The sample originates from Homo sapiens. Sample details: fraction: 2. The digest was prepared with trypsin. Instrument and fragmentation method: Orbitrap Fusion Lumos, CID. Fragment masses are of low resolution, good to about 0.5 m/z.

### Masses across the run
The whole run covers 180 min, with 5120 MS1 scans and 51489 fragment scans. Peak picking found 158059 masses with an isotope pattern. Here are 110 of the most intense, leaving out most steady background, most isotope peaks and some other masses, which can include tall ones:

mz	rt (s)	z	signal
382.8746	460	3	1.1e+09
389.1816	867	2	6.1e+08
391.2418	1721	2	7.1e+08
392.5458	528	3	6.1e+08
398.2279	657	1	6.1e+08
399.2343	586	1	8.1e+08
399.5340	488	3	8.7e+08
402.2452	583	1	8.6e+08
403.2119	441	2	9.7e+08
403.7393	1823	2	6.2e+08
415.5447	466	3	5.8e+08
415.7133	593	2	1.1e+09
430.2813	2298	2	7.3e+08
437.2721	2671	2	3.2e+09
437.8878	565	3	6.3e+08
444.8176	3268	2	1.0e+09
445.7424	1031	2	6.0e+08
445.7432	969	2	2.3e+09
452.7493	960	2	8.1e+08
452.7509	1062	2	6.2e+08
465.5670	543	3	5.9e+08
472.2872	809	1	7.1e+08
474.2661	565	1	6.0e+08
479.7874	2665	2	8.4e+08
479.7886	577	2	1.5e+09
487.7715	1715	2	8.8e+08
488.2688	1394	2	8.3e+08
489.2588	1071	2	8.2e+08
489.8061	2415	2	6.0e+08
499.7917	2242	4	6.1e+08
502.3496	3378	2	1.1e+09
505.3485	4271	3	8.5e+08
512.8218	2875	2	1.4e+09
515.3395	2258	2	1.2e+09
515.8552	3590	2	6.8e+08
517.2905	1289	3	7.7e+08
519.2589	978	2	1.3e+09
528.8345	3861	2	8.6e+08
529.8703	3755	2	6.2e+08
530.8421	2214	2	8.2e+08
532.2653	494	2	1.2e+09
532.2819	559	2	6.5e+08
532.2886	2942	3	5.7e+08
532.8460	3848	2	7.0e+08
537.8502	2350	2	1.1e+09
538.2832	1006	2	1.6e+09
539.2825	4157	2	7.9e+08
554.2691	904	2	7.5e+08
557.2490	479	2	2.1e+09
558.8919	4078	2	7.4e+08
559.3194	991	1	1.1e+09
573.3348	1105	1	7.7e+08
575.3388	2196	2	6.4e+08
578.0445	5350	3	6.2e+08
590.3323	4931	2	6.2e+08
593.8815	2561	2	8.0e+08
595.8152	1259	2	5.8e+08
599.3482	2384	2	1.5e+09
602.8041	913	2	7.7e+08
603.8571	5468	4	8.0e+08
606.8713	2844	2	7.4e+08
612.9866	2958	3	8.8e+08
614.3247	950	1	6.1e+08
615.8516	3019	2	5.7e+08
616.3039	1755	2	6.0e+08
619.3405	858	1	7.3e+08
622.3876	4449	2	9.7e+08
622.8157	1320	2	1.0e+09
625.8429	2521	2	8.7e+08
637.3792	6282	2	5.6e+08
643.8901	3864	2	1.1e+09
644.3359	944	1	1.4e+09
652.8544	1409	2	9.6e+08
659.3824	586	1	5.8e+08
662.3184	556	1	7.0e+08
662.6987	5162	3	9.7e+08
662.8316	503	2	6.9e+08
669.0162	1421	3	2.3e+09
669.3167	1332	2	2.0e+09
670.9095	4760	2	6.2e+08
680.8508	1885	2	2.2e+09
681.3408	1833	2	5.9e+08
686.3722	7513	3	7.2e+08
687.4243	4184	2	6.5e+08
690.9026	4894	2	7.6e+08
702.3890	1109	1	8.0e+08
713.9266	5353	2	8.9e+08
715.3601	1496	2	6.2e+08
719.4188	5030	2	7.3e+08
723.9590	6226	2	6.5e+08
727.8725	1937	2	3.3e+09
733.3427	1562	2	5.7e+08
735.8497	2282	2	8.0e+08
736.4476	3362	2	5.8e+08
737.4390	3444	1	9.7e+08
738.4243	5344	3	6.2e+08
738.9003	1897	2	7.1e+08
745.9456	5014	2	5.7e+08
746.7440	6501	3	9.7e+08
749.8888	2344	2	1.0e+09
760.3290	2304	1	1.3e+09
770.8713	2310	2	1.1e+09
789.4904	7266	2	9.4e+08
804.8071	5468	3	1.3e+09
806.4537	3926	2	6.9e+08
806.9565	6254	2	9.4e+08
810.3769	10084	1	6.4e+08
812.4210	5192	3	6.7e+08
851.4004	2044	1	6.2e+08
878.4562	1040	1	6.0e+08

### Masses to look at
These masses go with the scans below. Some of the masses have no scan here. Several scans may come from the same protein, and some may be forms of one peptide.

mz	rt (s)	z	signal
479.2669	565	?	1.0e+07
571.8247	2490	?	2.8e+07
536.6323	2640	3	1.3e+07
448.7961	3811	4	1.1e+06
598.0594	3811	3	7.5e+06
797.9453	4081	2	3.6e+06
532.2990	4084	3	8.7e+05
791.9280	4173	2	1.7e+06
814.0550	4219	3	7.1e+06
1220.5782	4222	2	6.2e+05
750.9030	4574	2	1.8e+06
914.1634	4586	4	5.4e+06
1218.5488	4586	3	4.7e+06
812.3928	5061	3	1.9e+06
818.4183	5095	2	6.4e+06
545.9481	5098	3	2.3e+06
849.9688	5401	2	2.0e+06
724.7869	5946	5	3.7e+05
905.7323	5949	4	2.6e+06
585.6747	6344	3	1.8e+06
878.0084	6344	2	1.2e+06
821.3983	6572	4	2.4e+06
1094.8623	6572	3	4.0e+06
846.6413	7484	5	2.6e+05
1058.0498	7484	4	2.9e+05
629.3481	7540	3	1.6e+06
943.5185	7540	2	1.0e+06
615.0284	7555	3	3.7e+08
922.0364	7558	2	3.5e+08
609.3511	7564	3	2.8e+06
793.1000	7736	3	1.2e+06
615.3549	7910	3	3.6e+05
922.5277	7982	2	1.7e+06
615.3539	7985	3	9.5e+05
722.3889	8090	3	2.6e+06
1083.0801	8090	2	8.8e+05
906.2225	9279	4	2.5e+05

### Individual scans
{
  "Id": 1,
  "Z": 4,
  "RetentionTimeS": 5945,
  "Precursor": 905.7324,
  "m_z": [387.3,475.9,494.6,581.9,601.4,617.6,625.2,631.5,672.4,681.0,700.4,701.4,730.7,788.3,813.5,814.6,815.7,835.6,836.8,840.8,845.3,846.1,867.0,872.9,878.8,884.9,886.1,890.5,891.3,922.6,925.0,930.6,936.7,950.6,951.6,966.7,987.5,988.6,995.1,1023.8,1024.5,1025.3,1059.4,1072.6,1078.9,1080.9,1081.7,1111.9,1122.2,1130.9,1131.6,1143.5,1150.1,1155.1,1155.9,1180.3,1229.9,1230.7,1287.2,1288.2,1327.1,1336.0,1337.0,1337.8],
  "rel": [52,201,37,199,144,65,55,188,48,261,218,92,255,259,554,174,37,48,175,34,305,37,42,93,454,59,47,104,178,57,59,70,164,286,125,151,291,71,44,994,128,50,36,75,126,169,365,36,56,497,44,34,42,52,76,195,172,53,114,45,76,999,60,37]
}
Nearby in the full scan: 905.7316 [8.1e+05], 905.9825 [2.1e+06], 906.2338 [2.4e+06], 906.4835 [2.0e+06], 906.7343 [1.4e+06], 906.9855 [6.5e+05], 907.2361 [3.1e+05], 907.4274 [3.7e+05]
Fragment annotation: 387.3 is y3; 475.9 is b7^2+; 581.9 is b9^2+; 601.4 is b4; 631.5 is b10^2+; 681.0 is b11^2+; 700.4 is b5; 701.4 is b5 M+1; 730.7 is b12^2+; 813.5 is b6; 814.6 is b6 M+1; 845.3 is b15^2+; 878.8 is b21^3+; 890.5 is y8; 936.7 is y24^3+; 950.6 is b7; 951.6 is b7 M+1; 966.7 is y15^2+ or b17^2+; 987.5 is y9; 988.6 is y9 M+1; 995.1 is y16^2+; 1023.8 is y17^2+; 1078.9 is b27^3+; 1080.9 is y18^2+; 1130.9 is y19^2+; 1180.3 is y20^2+; 1229.9 is y21^2+; 1287.2 is y22^2+; 1336.0 is y23^2+
Best hit: (tmt)-SLGNVIHPDVVVN(deam)GGQDQSK(tmt)EPPYGADVLR [strong]
Source protein: Isoleucine--tRNA ligase, mitochondrial (IARS2, Q9NSE4)

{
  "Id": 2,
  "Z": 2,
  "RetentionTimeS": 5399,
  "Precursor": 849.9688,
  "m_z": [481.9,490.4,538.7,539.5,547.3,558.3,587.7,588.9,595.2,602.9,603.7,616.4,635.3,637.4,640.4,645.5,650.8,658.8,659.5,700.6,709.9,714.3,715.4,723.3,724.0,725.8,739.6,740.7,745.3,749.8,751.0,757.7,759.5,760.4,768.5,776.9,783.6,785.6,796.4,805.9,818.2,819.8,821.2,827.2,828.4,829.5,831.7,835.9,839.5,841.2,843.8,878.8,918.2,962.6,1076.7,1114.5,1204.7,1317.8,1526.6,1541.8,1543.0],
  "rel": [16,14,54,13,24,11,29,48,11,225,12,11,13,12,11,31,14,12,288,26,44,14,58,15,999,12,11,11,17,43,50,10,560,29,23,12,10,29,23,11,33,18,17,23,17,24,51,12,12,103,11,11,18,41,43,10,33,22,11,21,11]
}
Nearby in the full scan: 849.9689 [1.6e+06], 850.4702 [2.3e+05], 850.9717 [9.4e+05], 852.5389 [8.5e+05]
Fragment annotation: 587.7 is b1; 602.9 is b6^2+; 659.5 is b7^2+; 700.6 is b2; 724.0 is b8^2+; 759.5 is b9^2+; 831.7 is b3; 841.2 is precursor-H2O^2+; 962.6 is b4; 1076.7 is b5; 1204.7 is b6; 1317.8 is b7
Best hit: (tmt)-K(tmt)LMMNQLEAY [very strong]
Source protein: Mitochondrial ornithine transporter 1 (SLC25A15, Q9Y619)

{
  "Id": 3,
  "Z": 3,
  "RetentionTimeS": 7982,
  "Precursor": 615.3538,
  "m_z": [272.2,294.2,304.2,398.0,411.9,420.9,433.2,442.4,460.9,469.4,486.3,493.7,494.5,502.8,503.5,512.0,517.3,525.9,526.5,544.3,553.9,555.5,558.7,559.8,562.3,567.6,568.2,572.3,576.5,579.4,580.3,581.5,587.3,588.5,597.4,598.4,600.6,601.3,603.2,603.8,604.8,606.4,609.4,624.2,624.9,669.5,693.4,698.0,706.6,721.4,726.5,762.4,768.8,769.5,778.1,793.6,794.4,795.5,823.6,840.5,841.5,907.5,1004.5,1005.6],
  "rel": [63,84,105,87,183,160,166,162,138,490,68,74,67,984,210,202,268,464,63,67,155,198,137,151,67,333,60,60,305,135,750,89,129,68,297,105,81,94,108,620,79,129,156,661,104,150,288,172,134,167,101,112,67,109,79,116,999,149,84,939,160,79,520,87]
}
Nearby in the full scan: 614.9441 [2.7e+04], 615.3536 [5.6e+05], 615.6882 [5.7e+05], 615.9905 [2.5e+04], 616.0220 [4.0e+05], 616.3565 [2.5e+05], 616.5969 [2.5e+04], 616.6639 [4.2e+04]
Fragment annotation: 304.2 is y2; 398.0 is y6^2+; 433.2 is y3; 442.4 is b2; 469.4 is b7^2+; 502.8 is y8^2+; 525.9 is b8^2+; 555.5 is b3; 559.8 is y9^2+; 562.3 is y4-H2O; 567.6 is b9-H2O^2+; 576.5 is b9^2+; 580.3 is y4; 581.5 is y4 M+1; 609.4 is precursor-H2O^3+; 624.2 is b10-H2O^2+; 669.5 is b4; 693.4 is y5; 706.6 is b11^2+; 726.5 is b5; 794.4 is y6; 795.5 is y6 M+1; 840.5 is b6; 841.5 is b6 M+1; 907.5 is y7; 1004.5 is y8; 1005.6 is y8 M+1
Best hit: (tmt)-LVINGNPITIFQ(deam)ER [very strong]
Source protein: Glyceraldehyde-3-phosphate dehydrogenase (GAPDH, P04406)

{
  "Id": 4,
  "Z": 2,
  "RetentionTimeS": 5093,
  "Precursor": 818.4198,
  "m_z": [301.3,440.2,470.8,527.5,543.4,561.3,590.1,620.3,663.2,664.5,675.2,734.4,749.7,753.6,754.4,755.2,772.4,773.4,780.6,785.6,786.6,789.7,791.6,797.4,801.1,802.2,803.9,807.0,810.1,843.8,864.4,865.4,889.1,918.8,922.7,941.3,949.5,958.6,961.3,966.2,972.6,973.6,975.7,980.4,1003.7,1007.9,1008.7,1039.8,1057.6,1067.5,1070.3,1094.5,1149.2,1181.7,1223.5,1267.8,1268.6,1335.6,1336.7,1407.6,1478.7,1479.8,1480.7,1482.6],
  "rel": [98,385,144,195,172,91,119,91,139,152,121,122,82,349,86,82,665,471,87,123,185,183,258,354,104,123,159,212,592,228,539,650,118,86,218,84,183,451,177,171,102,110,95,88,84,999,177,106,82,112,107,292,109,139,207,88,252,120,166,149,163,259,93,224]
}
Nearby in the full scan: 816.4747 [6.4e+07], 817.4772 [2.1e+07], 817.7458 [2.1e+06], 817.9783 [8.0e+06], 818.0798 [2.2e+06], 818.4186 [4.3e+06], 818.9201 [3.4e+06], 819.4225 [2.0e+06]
Fragment annotation: 301.3 is b1; 543.4 is b3; 772.4 is b5; 864.4 is y7; 1267.8 is b9; 1335.6 is y11
Best hit: (tmt)-ALENDFFNSPPR [strong]
Source protein: Putative RRN3-like protein RRN3P2 (RRN3P2, A6NIE6) (or a close relative)

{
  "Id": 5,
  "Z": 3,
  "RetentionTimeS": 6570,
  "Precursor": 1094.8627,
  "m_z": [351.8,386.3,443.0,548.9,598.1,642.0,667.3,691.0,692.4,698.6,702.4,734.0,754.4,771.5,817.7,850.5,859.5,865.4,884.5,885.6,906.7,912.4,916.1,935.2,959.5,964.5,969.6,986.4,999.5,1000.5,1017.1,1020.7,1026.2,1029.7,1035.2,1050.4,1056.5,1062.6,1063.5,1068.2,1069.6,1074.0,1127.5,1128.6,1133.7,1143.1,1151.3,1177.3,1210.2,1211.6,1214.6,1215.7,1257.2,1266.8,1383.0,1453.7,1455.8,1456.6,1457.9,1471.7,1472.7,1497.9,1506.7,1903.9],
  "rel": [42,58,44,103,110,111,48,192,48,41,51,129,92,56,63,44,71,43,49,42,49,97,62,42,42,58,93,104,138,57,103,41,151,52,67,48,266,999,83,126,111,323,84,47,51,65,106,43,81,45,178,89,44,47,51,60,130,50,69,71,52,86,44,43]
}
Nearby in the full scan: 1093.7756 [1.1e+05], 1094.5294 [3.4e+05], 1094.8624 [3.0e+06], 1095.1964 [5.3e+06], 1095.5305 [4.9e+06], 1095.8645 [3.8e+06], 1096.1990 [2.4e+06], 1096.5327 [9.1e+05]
Fragment annotation: 351.8 is b2^2+; 386.3 is b3-H3PO4^2+; 443.0 is b4-H3PO4^2+; 548.9 is b6-H3PO4^2+; 598.1 is b6^2+; 642.0 is b8-H3PO4^2+; 667.3 is y5; 691.0 is b8^2+; 698.6 is b9-H3PO4^2+; 702.4 is b2; 734.0 is b10-H3PO4^2+; 754.4 is y6; 771.5 is b3-H3PO4; 884.5 is b4-H3PO4; 912.4 is y8; 935.2 is b13^2+; 964.5 is b4-H2O; 969.6 is b14-H2O^2+; 986.4 is b15-H3PO4^2+; 999.5 is y9; 1026.2 is b15-H2O^2+; 1029.7 is b16-H3PO4^2+; 1035.2 is b15^2+; 1062.6 is precursor-H3PO4^3+; 1069.6 is b16-H2O^2+; 1127.5 is y10; 1128.6 is y10 M+1; 1133.7 is b17-H2O^2+; 1151.3 is y22^2+; 1214.6 is y11; 1215.7 is y11 M+1; 1453.7 is y14-H2O; 1455.8 is b23^2+; 1471.7 is y14; 1472.7 is y14 M+1; 1506.7 is b24^2+
Best hit: (tmt)-K(tmt)DS(ph)LPDADLASC(cam)GSLSQSSASFFTPR [very strong]
Source protein: Pleckstrin homology-like domain family B member 2 (PHLDB2, Q86SQ0)

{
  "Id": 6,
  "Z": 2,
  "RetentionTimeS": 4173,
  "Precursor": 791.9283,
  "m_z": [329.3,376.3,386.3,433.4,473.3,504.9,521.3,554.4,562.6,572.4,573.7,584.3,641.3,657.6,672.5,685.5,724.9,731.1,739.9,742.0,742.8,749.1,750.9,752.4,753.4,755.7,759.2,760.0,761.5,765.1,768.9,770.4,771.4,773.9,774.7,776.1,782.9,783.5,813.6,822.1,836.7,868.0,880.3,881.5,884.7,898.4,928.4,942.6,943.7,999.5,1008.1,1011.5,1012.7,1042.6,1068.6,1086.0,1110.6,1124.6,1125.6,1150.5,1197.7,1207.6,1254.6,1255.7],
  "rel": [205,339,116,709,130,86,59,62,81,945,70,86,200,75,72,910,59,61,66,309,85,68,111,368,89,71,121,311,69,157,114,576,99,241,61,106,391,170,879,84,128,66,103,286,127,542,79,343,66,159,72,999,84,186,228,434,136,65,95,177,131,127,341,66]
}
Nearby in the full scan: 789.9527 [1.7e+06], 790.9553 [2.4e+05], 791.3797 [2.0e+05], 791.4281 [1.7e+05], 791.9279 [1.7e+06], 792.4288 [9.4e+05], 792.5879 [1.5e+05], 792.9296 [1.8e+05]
Fragment annotation: 329.3 is b1; 376.3 is y1; 386.3 is b2; 433.4 is y2; 473.3 is b3; 554.4 is b4-H2O; 572.4 is b4; 584.3 is y3; 641.3 is y4; 685.5 is b5; 770.4 is y5; 771.4 is y5 M+1; 782.9 is precursor-H2O^2+; 813.6 is b6; 881.5 is y6-NH3; 898.4 is y6; 942.6 is b7; 943.7 is b7 M+1; 999.5 is b8; 1011.5 is y7; 1110.6 is y8; 1150.5 is b9; 1197.7 is y9; 1207.6 is b10; 1254.6 is y10; 1255.7 is y10 M+1
Best hit: (tmt)-VGSVLQEGC(triox)GK(tmt) [strong]
Source protein: Succinate dehydrogenase [ubiquinone] flavoprotein subunit, mitochondrial (SDHA, P31040)

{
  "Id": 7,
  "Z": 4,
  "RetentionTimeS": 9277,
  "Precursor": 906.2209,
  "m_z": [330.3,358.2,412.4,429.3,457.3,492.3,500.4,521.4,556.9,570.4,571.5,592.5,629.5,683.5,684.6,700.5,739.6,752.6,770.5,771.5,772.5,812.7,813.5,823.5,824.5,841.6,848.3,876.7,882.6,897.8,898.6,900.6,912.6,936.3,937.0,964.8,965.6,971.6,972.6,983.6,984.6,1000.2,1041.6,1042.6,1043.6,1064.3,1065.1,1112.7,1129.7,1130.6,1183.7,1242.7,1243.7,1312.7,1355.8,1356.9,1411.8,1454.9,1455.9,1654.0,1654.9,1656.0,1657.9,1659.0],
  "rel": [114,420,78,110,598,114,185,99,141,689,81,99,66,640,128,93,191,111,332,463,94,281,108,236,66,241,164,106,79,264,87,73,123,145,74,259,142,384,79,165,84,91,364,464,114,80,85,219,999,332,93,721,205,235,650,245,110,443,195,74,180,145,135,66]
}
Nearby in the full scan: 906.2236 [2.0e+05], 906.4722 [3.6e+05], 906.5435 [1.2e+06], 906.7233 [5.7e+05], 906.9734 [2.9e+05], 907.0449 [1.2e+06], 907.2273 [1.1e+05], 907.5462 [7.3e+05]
Fragment annotation: 358.2 is y1-H2O; 500.4 is a3; 823.5 is b6-NH3; 824.5 is b6-NH3 M+1; 848.3 is b16^2+; 876.7 is b17^2+; 936.3 is y15^2+; 964.8 is y16^2+; 983.6 is y6; 984.6 is y6 M+1; 1000.2 is y17^2+; 1064.3 is y19^2+
Best hit: (tmt)-SNPAIQAAIDLTAGAAGGTAC(cam)VLTGQPFDTM(ox)K(tmt) [strong]
Source protein: Mitochondrial ornithine transporter 1 (SLC25A15, Q9Y619)

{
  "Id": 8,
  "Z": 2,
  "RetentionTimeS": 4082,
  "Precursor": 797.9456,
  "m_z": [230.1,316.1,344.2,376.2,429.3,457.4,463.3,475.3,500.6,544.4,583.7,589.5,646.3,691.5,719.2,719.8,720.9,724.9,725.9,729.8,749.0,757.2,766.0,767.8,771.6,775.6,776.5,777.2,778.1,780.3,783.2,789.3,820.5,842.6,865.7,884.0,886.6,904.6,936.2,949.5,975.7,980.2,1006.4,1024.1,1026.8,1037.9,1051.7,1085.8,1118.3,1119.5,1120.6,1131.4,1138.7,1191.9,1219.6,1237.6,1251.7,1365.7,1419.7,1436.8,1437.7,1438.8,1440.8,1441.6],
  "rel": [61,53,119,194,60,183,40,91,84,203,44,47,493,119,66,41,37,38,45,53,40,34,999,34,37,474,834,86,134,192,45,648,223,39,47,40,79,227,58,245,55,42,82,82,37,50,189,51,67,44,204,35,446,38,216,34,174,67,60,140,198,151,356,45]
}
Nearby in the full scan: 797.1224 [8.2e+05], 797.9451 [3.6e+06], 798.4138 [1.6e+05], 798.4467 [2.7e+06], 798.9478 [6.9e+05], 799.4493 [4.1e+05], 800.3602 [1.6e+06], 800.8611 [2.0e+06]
Fragment annotation: 316.1 is a1; 344.2 is b1; 376.2 is y1; 429.3 is a2; 457.4 is b2; 475.3 is y2; 544.4 is b3; 589.5 is y3; 646.3 is y4; 691.5 is b4; 775.6 is y5; 789.3 is precursor-H2O^2+; 820.5 is b5; 886.6 is y6-H2O; 904.6 is y6; 949.5 is b6; 1006.4 is b7; 1051.7 is y7; 1120.6 is b8; 1138.7 is y8; 1219.6 is b9; 1251.7 is y9
Best hit: (tmt)-NLSFEEGNVK(tmt) [very strong]
Source protein: AT-rich interactive domain-containing protein 2 (ARID2, Q68CP9)

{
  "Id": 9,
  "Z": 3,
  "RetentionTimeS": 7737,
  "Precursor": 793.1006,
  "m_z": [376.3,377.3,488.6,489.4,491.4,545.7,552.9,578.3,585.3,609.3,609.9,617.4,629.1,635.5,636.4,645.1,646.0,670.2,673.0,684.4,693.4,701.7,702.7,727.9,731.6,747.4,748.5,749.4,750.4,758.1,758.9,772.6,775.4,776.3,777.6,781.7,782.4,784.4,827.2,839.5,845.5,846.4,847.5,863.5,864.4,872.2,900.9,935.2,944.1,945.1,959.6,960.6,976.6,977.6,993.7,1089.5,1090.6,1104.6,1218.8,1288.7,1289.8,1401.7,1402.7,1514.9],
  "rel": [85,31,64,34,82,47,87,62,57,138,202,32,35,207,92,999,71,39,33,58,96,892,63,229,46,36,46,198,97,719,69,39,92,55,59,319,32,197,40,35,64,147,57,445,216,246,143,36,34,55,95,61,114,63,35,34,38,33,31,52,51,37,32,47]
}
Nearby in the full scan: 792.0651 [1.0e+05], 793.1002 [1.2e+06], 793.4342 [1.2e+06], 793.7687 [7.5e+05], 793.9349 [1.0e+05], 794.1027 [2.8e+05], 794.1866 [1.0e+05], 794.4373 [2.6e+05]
Fragment annotation: 376.3 is y1; 377.3 is y1 M+1; 491.4 is y2; 552.9 is b8^2+; 578.3 is y3; 609.3 is b9^2+; 635.5 is y4; 636.4 is y4 M+1; 645.1 is b10^2+; 701.7 is b11^2+; 747.4 is b5; 749.4 is y5; 750.4 is y5 M+1; 758.1 is b12^2+; 845.5 is y6-H2O; 846.4 is y6-NH3; 847.5 is y6-NH3 M+1; 863.5 is y6; 864.4 is y6 M+1; 872.2 is b14^2+; 900.9 is b15^2+; 944.1 is b16^2+; 959.6 is y7-NH3; 960.6 is y7-NH3 M+1; 976.6 is y7; 977.6 is y7 M+1; 1089.5 is y8; 1104.6 is b8; 1288.7 is b10; 1289.8 is b10 M+1; 1401.7 is b11; 1514.9 is b12
Best hit: (tmt)-ESTSLLDELALINNGSDK(tmt) [very strong]
Source protein: SEC14 domain and spectrin repeat-containing protein 1 (SESTD1, Q86VW0)

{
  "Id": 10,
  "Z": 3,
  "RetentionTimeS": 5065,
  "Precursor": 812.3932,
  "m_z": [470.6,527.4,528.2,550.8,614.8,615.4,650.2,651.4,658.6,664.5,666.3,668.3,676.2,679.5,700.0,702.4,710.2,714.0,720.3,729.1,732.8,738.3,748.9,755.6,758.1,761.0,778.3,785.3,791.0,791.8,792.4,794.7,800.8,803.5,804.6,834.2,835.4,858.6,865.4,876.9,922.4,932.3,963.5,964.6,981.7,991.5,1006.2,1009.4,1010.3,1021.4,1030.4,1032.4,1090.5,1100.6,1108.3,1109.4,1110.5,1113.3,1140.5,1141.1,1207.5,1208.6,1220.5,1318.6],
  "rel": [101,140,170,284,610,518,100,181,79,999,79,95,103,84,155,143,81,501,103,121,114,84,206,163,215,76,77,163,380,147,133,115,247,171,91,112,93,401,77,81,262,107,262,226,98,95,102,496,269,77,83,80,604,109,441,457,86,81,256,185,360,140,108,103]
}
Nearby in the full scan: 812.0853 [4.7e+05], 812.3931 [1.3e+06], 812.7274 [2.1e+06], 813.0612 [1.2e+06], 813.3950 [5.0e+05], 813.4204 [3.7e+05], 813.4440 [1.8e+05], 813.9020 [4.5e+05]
Fragment annotation: 550.8 is b8^2+; 614.8 is b9^2+; 664.5 is b10^2+; 668.3 is y12^2+; 714.0 is b11^2+; 720.3 is y6; 800.8 is b13^2+; 858.6 is b14^2+; 922.4 is y8; 932.3 is b15^2+; 963.5 is b7; 1009.4 is y9; 1010.3 is y9 M+1; 1032.4 is b17^2+; 1100.6 is b8; 1108.3 is y10; 1140.5 is b19^2+; 1207.5 is y11; 1208.6 is y11 M+1; 1318.6 is y12-NH3
Best hit: (tmt)-GILGYTEHQVVSSDFNSDTH [very strong]
Source protein: Glyceraldehyde-3-phosphate dehydrogenase (GAPDH, P04406)

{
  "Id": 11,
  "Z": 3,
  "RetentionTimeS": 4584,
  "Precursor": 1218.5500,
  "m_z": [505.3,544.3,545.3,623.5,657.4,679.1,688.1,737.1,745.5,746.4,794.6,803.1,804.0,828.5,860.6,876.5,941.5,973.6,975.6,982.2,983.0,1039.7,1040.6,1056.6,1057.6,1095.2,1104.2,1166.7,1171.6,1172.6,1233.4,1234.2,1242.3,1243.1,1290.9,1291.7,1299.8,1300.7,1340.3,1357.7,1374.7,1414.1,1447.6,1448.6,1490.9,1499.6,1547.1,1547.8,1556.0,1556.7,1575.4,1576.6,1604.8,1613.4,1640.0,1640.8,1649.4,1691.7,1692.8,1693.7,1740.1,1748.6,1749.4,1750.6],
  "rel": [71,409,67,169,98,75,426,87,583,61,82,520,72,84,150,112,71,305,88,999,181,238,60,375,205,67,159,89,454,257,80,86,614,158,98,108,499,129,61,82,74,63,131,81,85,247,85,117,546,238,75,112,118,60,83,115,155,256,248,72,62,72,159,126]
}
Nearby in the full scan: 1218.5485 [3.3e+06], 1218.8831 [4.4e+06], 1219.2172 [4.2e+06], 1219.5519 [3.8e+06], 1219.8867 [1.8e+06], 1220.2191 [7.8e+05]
Fragment annotation: 505.3 is y2; 544.3 is b3; 545.3 is b3 M+1; 623.5 is y8^2+; 657.4 is b4; 688.1 is y9^2+; 745.5 is y10^2+; 803.1 is y11^2+; 828.5 is b6; 860.6 is y12^2+; 876.5 is y5; 941.5 is b7; 975.6 is y6; 982.2 is y14^2+; 1039.7 is y15^2+; 1056.6 is b8; 1057.6 is b8 M+1; 1095.2 is y16-H2O^2+; 1104.2 is y16^2+; 1171.6 is b9; 1172.6 is b9 M+1; 1242.3 is y18^2+; 1299.8 is y19^2+; 1340.3 is b21^2+; 1374.7 is y9; 1414.1 is y21^2+; 1447.6 is b11; 1448.6 is b11 M+1; 1499.6 is y23^2+; 1556.0 is y24^2+; 1575.4 is b25^2+; 1576.6 is b12; 1604.8 is y11; 1613.4 is y25^2+; 1640.0 is b26^2+ or y26-H2O^2+; 1691.7 is b13; 1692.8 is b13 M+1
Best hit: (tmt)-QADIGNLDDFEEDNEDDDENRVNQEEK(tmt) [very strong]
Source protein: EH domain-binding protein 1 (EHBP1, Q8NDI1)

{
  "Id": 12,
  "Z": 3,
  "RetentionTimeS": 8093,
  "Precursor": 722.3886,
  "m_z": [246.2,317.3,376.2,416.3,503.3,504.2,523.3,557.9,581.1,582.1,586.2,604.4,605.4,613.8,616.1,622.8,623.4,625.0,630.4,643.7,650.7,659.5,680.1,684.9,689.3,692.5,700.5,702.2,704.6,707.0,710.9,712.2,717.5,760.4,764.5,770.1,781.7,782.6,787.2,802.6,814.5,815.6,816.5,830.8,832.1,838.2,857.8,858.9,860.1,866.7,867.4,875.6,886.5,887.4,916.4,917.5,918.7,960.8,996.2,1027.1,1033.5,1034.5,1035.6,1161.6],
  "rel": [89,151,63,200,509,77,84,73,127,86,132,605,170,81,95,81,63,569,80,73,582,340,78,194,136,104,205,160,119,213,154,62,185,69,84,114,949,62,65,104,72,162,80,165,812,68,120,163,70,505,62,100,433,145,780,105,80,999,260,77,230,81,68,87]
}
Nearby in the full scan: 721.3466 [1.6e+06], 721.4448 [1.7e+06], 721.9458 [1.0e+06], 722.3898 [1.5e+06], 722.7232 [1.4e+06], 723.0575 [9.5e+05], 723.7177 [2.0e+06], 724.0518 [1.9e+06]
Fragment annotation: 246.2 is y2; 317.3 is y3; 416.3 is y4; 503.3 is y5; 504.2 is y5 M+1; 557.9 is y11-H2O^2+; 604.4 is y6; 605.4 is y6 M+1; 625.0 is b9^2+; 659.5 is b10-H2O^2+; 700.5 is b5; 717.5 is y7; 781.7 is b12^2+; 832.1 is b13^2+; 838.2 is y16-H2O^2+; 866.7 is b14-H2O^2+; 875.6 is b14^2+; 886.5 is b6; 887.4 is b6 M+1; 960.8 is b16^2+; 996.2 is b17^2+; 1033.5 is b7; 1034.5 is b7 M+1; 1161.6 is b8
Best hit: (tmt)-DQLGGWFQSSLLTSVAAR [very strong]
Source protein: Isoleucine--tRNA ligase, mitochondrial (IARS2, Q9NSE4)

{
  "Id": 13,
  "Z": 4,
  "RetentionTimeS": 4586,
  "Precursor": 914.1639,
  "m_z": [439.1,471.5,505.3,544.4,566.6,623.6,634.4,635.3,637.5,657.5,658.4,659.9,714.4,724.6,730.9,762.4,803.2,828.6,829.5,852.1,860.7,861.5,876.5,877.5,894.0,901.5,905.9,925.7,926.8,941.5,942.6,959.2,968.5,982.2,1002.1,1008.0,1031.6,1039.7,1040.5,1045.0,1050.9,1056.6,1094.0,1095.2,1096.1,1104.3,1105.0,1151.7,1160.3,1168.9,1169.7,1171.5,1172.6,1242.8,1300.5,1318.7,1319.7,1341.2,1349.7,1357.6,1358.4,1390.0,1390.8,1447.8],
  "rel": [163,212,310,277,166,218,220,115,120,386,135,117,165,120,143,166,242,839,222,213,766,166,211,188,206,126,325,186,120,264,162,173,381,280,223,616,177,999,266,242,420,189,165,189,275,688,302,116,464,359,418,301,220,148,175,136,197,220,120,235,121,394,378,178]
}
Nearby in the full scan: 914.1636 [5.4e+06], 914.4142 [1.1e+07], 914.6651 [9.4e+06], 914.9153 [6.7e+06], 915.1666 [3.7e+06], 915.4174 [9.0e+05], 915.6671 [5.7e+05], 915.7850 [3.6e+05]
Same neutral mass as scan 11, in a different charge state and at about the same time. Shared peaks include that scan's y2, y5, y8^2+, y11^2+, y12^2+, y14^2+, y15^2+ and y16^2+.
Fragment annotation: 505.3 is y2; 544.4 is b3; 566.6 is y7^2+; 623.6 is y8^2+; 634.4 is y3; 635.3 is y3 M+1; 657.5 is b4; 658.4 is b4 M+1; 714.4 is b5; 762.4 is y4; 803.2 is y11^2+; 828.6 is b6 or y18^3+; 860.7 is y12^2+; 876.5 is y5; 941.5 is b7; 942.6 is b7 M+1; 959.2 is b15-H2O^2+; 982.2 is y14^2+; 1039.7 is y15^2+; 1056.6 is b8; 1104.3 is y16^2+; 1168.9 is y17^2+; 1171.5 is b9; 1172.6 is b9 M+1; 1318.7 is b10; 1390.0 is b22^2+; 1447.8 is b11
Best hit: (tmt)-QADIGNLDDFEEDNEDDDENRVNQEEK(tmt) [very strong]
Source protein: EH domain-binding protein 1 (EHBP1, Q8NDI1)

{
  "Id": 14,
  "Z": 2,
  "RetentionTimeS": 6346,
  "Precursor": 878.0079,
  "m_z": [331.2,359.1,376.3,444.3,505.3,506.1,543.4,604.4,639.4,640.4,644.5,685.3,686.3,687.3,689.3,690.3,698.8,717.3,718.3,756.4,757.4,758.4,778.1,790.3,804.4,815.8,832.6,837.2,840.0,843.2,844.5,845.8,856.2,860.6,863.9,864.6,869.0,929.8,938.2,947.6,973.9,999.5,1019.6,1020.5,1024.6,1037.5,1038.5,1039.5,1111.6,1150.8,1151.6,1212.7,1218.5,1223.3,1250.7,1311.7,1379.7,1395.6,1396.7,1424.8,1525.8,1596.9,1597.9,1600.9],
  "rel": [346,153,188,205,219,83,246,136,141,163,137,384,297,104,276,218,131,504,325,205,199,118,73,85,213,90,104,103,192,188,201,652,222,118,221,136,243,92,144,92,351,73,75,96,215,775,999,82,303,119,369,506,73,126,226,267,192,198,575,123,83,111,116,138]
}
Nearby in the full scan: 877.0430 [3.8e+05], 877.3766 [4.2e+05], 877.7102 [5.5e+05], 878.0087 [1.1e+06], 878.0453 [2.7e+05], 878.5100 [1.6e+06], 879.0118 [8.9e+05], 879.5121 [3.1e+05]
Fragment annotation: 331.2 is b1; 376.3 is y1; 444.3 is b2; 505.3 is y2; 506.1 is y2 M+1; 543.4 is b3; 604.4 is y3; 644.5 is b4; 717.3 is y4; 864.6 is y5; 869.0 is precursor-H2O^2+; 1020.5 is b7-H2O; 1024.6 is y6; 1038.5 is b7; 1039.5 is b7 M+1; 1111.6 is y7; 1151.6 is b8; 1212.7 is y8; 1250.7 is b9; 1311.7 is y9; 1379.7 is b10; 1424.8 is y10
Best hit: (tmt)-TLVTSC(cam)FLVEK(tmt) [very strong]
Source protein: Signal transducer and activator of transcription 6 (STAT6, P42226)

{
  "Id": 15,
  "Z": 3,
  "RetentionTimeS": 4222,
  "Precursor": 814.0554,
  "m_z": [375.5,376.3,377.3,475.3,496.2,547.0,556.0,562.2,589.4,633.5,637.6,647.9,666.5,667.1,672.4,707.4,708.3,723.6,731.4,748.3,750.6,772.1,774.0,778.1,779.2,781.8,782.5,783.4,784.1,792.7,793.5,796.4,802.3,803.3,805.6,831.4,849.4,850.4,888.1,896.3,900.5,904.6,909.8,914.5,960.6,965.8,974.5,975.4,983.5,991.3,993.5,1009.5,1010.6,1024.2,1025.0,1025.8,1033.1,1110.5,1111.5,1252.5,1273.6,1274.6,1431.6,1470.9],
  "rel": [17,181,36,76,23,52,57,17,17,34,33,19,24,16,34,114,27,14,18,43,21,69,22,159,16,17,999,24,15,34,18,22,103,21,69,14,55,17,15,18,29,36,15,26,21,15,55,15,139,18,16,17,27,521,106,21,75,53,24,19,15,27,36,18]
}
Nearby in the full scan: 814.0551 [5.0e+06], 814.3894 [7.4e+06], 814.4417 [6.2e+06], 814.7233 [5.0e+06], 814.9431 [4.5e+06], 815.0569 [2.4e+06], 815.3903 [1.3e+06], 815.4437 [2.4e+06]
Fragment annotation: 376.3 is y1; 475.3 is y2; 633.5 is y4; 707.4 is b11-H2O^2+; 748.3 is y5; 796.4 is b12^2+; 849.4 is y6; 850.4 is y6 M+1; 974.5 is b16-H2O^2+; 983.5 is b16^2+; 1024.2 is b17-H2O^2+; 1110.5 is b8; 1111.5 is b8 M+1; 1273.6 is b9; 1431.6 is b11
Best hit: (tmt)-FANSC(cam)DSVYSAC(cam)TDGTVK(tmt) [very strong]
Source protein: WD repeat-containing protein 89 (WDR89, Q96FK6)

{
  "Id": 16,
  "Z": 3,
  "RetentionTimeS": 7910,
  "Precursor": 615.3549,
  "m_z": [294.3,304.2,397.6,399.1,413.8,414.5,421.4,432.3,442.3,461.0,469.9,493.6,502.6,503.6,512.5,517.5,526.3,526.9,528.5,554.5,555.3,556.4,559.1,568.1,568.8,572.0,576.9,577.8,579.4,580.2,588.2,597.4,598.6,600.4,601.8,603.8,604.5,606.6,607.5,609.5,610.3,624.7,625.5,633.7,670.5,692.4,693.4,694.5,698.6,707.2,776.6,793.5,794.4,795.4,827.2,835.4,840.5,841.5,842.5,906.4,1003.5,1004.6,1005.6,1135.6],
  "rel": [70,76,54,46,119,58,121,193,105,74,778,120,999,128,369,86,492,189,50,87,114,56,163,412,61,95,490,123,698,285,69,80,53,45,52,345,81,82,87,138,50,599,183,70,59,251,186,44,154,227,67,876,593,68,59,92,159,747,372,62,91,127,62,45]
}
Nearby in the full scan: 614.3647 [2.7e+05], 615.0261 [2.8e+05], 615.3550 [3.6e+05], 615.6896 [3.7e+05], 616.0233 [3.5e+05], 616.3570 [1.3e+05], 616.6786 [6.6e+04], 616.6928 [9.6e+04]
The same precursor as scan 3. A modification may sit on another residue here, which would move the fragments between the two sites. Shared peaks include that scan's b2, b3, b8^2+, b9^2+, y2 and y8^2+.
Fragment annotation: 304.2 is y2; 421.4 is b6^2+; 432.3 is y3; 442.3 is b2; 469.9 is b7^2+; 493.6 is y8-H2O^2+; 502.6 is y8^2+; 517.5 is b8-H2O^2+; 526.3 is b8^2+; 555.3 is b3; 556.4 is b3 M+1; 568.1 is b9-H2O^2+; 576.9 is b9^2+; 579.4 is y4; 580.2 is y4 M+1; 588.2 is y10^2+; 609.5 is precursor-H2O^3+; 624.7 is b10-H2O^2+; 670.5 is b4; 692.4 is y5; 707.2 is b11^2+; 793.5 is y6; 835.4 is b13^2+; 841.5 is b6; 842.5 is b6 M+1; 906.4 is y7; 1003.5 is y8
Best hit: (tmt)-LVIN(deam)GNPITIFQER [strong]
Source protein: Glyceraldehyde-3-phosphate dehydrogenase (GAPDH, P04406)

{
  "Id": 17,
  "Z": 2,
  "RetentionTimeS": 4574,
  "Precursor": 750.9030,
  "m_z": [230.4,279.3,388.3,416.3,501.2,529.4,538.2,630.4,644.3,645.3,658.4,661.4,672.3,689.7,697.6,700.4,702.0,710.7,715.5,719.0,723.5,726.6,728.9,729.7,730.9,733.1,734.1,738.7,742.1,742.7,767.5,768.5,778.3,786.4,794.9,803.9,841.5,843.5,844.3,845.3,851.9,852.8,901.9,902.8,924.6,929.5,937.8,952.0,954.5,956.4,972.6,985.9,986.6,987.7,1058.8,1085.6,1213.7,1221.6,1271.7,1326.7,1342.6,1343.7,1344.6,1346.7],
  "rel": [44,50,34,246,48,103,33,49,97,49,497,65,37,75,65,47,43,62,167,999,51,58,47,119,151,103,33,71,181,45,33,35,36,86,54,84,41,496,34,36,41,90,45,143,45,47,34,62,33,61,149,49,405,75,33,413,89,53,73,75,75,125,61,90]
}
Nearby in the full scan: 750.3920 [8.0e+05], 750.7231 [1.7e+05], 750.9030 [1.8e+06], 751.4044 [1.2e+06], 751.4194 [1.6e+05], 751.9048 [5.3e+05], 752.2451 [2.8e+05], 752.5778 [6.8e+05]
Fragment annotation: 388.3 is a1; 416.3 is b1 or y3; 529.4 is b2; 630.4 is a3; 658.4 is b3; 715.5 is b4; 742.1 is precursor-H2O^2+; 768.5 is y7-H2O; 786.4 is y7; 841.5 is a6; 843.5 is y8; 954.5 is y9-H2O; 956.4 is b7; 972.6 is y9; 1085.6 is y10; 1213.7 is b9; 1326.7 is b10
Best hit: (tmt)-WLEGPGSEQLR [very strong]
Source protein: SEC14 domain and spectrin repeat-containing protein 1 (SESTD1, Q86VW0)

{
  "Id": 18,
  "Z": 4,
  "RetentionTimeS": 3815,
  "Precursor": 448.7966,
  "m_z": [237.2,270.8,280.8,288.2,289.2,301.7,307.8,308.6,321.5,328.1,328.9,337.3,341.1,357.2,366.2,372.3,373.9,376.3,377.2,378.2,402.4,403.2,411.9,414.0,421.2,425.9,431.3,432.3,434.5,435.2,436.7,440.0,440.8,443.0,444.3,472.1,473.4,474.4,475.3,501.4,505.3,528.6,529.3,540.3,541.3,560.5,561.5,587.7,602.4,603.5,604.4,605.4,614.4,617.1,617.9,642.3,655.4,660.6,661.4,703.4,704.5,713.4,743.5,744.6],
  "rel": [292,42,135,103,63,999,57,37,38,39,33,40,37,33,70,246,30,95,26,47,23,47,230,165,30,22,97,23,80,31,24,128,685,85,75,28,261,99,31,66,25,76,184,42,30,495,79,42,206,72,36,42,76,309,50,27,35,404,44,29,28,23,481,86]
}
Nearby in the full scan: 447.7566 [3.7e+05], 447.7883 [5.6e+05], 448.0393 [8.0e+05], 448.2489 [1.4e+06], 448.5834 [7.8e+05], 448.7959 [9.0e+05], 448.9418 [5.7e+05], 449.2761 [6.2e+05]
Fragment annotation: 237.2 is y2^2+; 280.8 is y3^2+; 376.3 is y1; 377.2 is y1 M+1; 414.0 is b4^2+; 473.4 is y2; 474.4 is y2 M+1; 560.5 is y3 or b7^2+; 617.1 is b8^2+; 660.6 is b9^2+
Best hit: (tmt)-K(tmt)APAPPVLSPK(tmt) [very strong]
Source protein: EH domain-binding protein 1 (EHBP1, Q8NDI1)

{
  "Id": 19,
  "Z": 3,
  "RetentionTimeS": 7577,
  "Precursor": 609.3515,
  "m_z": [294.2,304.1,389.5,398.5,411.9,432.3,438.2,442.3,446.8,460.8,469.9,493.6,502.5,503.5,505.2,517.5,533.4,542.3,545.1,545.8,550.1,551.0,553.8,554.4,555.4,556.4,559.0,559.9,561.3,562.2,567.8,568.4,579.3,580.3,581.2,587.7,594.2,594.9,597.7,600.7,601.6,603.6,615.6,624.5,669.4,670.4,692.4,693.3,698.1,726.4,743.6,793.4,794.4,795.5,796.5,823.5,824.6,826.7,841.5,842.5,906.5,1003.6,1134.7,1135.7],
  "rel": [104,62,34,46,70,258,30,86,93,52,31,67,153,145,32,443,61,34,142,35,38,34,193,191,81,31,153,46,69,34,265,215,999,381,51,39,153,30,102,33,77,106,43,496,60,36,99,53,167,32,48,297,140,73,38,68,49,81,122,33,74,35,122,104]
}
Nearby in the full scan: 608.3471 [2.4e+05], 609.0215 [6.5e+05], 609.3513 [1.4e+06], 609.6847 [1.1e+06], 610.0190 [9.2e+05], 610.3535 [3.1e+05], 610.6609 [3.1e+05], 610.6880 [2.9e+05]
Against scan 3, this peptide measures about 18.01 Da lighter. Shared peaks include that scan's b2, b4, y2 and y8^2+. Moved by the same mass, divided by the ion's charge: scan 3's b7^2+ to 460.8, b9^2+ to 567.8.
Fragment annotation: 304.1 is y2; 432.3 is y3; 442.3 is b2; 460.8 is b7^2+; 502.5 is y8^2+; 517.5 is b8^2+; 559.0 is b9-H2O^2+; 561.3 is y4-H2O; 562.2 is y4-H2O M+1; 567.8 is b9^2+; 579.3 is y4; 580.3 is y4 M+1; 603.6 is precursor-H2O^3+; 624.5 is b10^2+; 669.4 is b4; 692.4 is y5; 693.3 is y5 M+1; 698.1 is b11^2+; 793.4 is y6; 794.4 is y6 M+1; 823.5 is b6; 826.7 is b13^2+; 906.5 is y7; 1003.6 is y8; 1134.7 is b9; 1135.7 is b9 M+1
Best hit: (tmt)-LVINGN(-nh3)PITIFQER [moderate]
Source protein: Glyceraldehyde-3-phosphate dehydrogenase (GAPDH, P04406), if the peptide is right

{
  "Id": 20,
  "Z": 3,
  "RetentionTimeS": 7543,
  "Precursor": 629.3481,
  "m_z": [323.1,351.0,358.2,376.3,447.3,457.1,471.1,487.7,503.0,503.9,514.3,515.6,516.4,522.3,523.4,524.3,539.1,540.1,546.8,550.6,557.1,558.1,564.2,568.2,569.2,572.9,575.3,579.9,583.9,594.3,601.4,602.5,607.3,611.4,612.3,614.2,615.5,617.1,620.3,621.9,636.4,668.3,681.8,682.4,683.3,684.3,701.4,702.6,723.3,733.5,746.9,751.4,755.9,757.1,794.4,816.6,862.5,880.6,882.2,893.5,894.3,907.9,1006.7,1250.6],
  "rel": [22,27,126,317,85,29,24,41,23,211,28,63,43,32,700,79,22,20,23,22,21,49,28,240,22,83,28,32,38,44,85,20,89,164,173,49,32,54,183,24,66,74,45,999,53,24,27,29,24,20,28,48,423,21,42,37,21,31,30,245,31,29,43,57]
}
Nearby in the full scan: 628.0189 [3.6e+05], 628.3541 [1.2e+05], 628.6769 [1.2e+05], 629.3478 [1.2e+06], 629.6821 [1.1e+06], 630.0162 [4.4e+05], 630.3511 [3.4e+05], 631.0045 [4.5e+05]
Fragment annotation: 358.2 is y1-H2O; 376.3 is y1; 447.3 is b6^2+; 503.9 is b7^2+; 523.4 is y2; 524.3 is y2 M+1; 546.8 is y7^2+; 568.2 is b8^2+; 636.4 is y3; 682.4 is b10^2+; 723.3 is b4; 733.5 is y4-H2O; 751.4 is y4; 755.9 is b11^2+; 794.4 is b5; 862.5 is y5-H2O; 880.6 is y5; 893.5 is b6; 894.3 is b6 M+1; 1006.7 is b7; 1250.6 is b9
Best hit: (tmt)-SYQDAVLEDIFK(tmt) [very strong]
Source protein: Peptidyl-prolyl cis-trans isomerase FKBP7 (FKBP7, Q9Y680)

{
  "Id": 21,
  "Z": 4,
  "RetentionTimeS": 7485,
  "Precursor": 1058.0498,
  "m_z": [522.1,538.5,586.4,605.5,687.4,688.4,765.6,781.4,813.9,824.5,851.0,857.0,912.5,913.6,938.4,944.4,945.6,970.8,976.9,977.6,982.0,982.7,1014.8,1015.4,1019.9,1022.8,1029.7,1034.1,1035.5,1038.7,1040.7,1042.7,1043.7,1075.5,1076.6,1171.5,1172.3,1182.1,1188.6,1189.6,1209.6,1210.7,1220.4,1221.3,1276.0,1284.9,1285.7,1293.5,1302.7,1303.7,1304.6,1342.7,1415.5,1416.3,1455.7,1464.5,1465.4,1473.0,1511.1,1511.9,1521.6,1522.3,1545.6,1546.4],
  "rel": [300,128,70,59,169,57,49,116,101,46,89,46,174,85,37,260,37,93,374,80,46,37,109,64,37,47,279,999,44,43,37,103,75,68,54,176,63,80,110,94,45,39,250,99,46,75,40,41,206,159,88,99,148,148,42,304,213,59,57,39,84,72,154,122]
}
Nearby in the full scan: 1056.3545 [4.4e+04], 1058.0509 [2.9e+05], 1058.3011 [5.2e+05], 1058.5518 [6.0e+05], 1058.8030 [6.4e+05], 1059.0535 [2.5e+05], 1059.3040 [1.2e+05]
Fragment annotation: 522.1 is y7^2+; 538.5 is b7^2+; 586.4 is b3; 605.5 is y8^2+; 687.4 is b4; 688.4 is b4 M+1; 781.4 is y16^3+ or y17-H3PO4^3+; 813.9 is y17^3+; 912.5 is b6; 913.6 is b6 M+1; 944.4 is y20^3+ or b14^2+; 976.9 is y21^3+; 1014.8 is y22^3+; 1022.8 is y14-H3PO4^2+; 1042.7 is y7; 1043.7 is y7 M+1; 1075.5 is b7; 1076.6 is b7 M+1; 1171.5 is y17-H3PO4^2+ or y16^2+; 1188.6 is b8; 1189.6 is b8 M+1; 1209.6 is y8; 1210.7 is y8 M+1; 1220.4 is y17^2+; 1284.9 is y18^2+; 1302.7 is b9; 1303.7 is b9 M+1; 1415.5 is y21-H3PO4^2+ or y20^2+; 1464.5 is y21^2+; 1511.1 is b22^2+; 1521.6 is y22^2+; 1545.6 is b23-H3PO4^2+
Best hit: (tmt)-EVQTPQYLNPFDEPEAFVTIK(tmt)DS(ph)PPQSTK(tmt)R [strong]
Source protein: EH domain-binding protein 1 (EHBP1, Q8NDI1)

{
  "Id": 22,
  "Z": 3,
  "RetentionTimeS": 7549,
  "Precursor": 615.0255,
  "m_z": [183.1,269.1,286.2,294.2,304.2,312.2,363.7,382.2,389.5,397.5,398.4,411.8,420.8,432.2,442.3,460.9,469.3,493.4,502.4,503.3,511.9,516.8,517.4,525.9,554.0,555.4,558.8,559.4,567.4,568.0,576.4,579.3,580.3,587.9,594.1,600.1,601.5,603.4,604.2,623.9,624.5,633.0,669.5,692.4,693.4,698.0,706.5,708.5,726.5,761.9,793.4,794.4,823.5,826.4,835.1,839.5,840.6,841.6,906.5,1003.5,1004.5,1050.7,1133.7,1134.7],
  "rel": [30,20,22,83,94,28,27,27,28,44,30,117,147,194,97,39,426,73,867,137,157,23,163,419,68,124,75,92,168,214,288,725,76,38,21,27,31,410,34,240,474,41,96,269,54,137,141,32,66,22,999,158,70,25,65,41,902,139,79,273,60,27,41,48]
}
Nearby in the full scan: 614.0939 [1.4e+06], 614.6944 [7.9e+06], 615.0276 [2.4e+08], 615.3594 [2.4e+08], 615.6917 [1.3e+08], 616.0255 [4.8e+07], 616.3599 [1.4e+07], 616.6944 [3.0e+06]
Relative to scan 3, this peptide measures about 0.98 Da lighter. Recurring here: that scan's b6, b7^2+, b8^2+, b9^2+, b11^2+, y2, y8^2+ and y9^2+.
Fragment annotation: 286.2 is y2-H2O; 304.2 is y2; 420.8 is b6^2+; 432.2 is y3; 442.3 is b2; 469.3 is b7^2+; 493.4 is y8-H2O^2+; 502.4 is y8^2+; 525.9 is b8^2+; 555.4 is b3; 559.4 is y9^2+; 567.4 is b9-H2O^2+; 576.4 is b9^2+; 579.3 is y4; 580.3 is y4 M+1; 587.9 is y10^2+; 623.9 is b10-H2O^2+; 633.0 is b10^2+; 669.5 is b4; 692.4 is y5; 693.4 is y5 M+1; 706.5 is b11^2+; 708.5 is b5-H2O; 726.5 is b5; 793.4 is y6; 794.4 is y6 M+1; 823.5 is b6-NH3; 835.1 is b13^2+; 840.6 is b6; 841.6 is b6 M+1; 906.5 is y7; 1003.5 is y8; 1004.5 is y8 M+1; 1050.7 is b8; 1133.7 is b9-H2O; 1134.7 is b9-NH3
Best hit: (tmt)-LVINGNPITIFQER [very strong]
Source protein: Glyceraldehyde-3-phosphate dehydrogenase (GAPDH, P04406)

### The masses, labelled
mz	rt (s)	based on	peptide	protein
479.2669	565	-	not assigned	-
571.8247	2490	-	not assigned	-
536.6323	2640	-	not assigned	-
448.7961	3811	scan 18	(tmt)-K(tmt)APAPPVLSPK(tmt)	EHBP1
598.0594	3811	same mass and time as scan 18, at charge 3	(tmt)-K(tmt)APAPPVLSPK(tmt)	EHBP1
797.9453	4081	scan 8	(tmt)-NLSFEEGNVK(tmt)	ARID2
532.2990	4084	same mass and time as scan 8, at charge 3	(tmt)-NLSFEEGNVK(tmt)	ARID2
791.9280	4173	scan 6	(tmt)-VGSVLQEGC(triox)GK(tmt)	SDHA
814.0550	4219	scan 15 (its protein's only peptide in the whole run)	(tmt)-FANSC(cam)DSVYSAC(cam)TDGTVK(tmt)	WDR89 (rests on one peptide)
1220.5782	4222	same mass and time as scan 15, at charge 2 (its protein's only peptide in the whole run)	(tmt)-FANSC(cam)DSVYSAC(cam)TDGTVK(tmt)	WDR89 (rests on one peptide)
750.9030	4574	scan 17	(tmt)-WLEGPGSEQLR	SESTD1
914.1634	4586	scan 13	(tmt)-QADIGNLDDFEEDNEDDDENRVNQEEK(tmt)	EHBP1
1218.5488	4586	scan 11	(tmt)-QADIGNLDDFEEDNEDDDENRVNQEEK(tmt)	EHBP1
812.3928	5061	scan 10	(tmt)-GILGYTEHQVVSSDFNSDTH	GAPDH
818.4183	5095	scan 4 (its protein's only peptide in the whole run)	(tmt)-ALENDFFNSPPR	RRN3P2 (or a close relative) (rests on one peptide)
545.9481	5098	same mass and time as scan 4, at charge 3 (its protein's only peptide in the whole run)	(tmt)-ALENDFFNSPPR	RRN3P2 (or a close relative) (rests on one peptide)
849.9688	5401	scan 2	(tmt)-K(tmt)LMMNQLEAY	SLC25A15
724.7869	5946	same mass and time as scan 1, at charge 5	(tmt)-SLGNVIHPDVVVN(deam)GGQDQSK(tmt)EPPYGADVLR	IARS2
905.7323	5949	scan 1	(tmt)-SLGNVIHPDVVVN(deam)GGQDQSK(tmt)EPPYGADVLR	IARS2
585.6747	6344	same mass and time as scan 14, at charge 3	(tmt)-TLVTSC(cam)FLVEK(tmt)	STAT6
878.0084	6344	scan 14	(tmt)-TLVTSC(cam)FLVEK(tmt)	STAT6
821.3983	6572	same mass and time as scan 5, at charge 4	(tmt)-K(tmt)DS(ph)LPDADLASC(cam)GSLSQSSASFFTPR	PHLDB2
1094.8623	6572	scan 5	(tmt)-K(tmt)DS(ph)LPDADLASC(cam)GSLSQSSASFFTPR	PHLDB2
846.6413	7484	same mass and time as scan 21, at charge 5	(tmt)-EVQTPQYLNPFDEPEAFVTIK(tmt)DS(ph)PPQSTK(tmt)R	EHBP1
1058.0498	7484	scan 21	(tmt)-EVQTPQYLNPFDEPEAFVTIK(tmt)DS(ph)PPQSTK(tmt)R	EHBP1
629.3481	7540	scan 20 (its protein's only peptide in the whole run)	(tmt)-SYQDAVLEDIFK(tmt)	FKBP7 (rests on one peptide)
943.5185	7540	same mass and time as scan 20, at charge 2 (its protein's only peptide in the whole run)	(tmt)-SYQDAVLEDIFK(tmt)	FKBP7 (rests on one peptide)
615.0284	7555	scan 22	(tmt)-LVINGNPITIFQER	GAPDH
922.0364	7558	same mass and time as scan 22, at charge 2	(tmt)-LVINGNPITIFQER	GAPDH
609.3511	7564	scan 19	(tmt)-LVINGN(-nh3)PITIFQER (uncertain)	GAPDH, if the peptide is right
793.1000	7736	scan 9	(tmt)-ESTSLLDELALINNGSDK(tmt)	SESTD1
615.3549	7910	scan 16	(tmt)-LVIN(deam)GNPITIFQER	GAPDH
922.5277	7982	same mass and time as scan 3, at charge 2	(tmt)-LVINGNPITIFQ(deam)ER	GAPDH
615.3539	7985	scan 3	(tmt)-LVINGNPITIFQ(deam)ER	GAPDH
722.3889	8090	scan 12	(tmt)-DQLGGWFQSSLLTSVAAR	IARS2
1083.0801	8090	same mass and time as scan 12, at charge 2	(tmt)-DQLGGWFQSSLLTSVAAR	IARS2
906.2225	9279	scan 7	(tmt)-SNPAIQAAIDLTAGAAGGTAC(cam)VLTGQPFDTM(ox)K(tmt)	SLC25A15

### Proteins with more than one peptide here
- Scans 1 and 12: 2 peptides of Isoleucine--tRNA ligase, mitochondrial (IARS2, Q9NSE4). These scans cover residues 626-643 and 668-697 of its 1012 residues.
- Scans 2 and 7: 2 peptides of Mitochondrial ornithine transporter 1 (SLC25A15, Q9Y619). These scans cover residues 3-34 and 292-301 of its 301 residues.
- Scans 3, 10, 16 and 22: 2 peptides of Glyceraldehyde-3-phosphate dehydrogenase (GAPDH, P04406). These scans cover residues 67-80 and 272-291 of its 335 residues. Scan 19 may belong here too.
- Scans 9 and 17: 2 peptides of SEC14 domain and spectrin repeat-containing protein 1 (SESTD1, Q86VW0). These scans cover residues 169-186 and 287-297 of its 696 residues.
- Scans 11, 13, 18 and 21: 3 peptides of EH domain-binding protein 1 (EHBP1, Q8NDI1). These scans cover residues 180-206, 313-342 and 400-410 of its 1231 residues.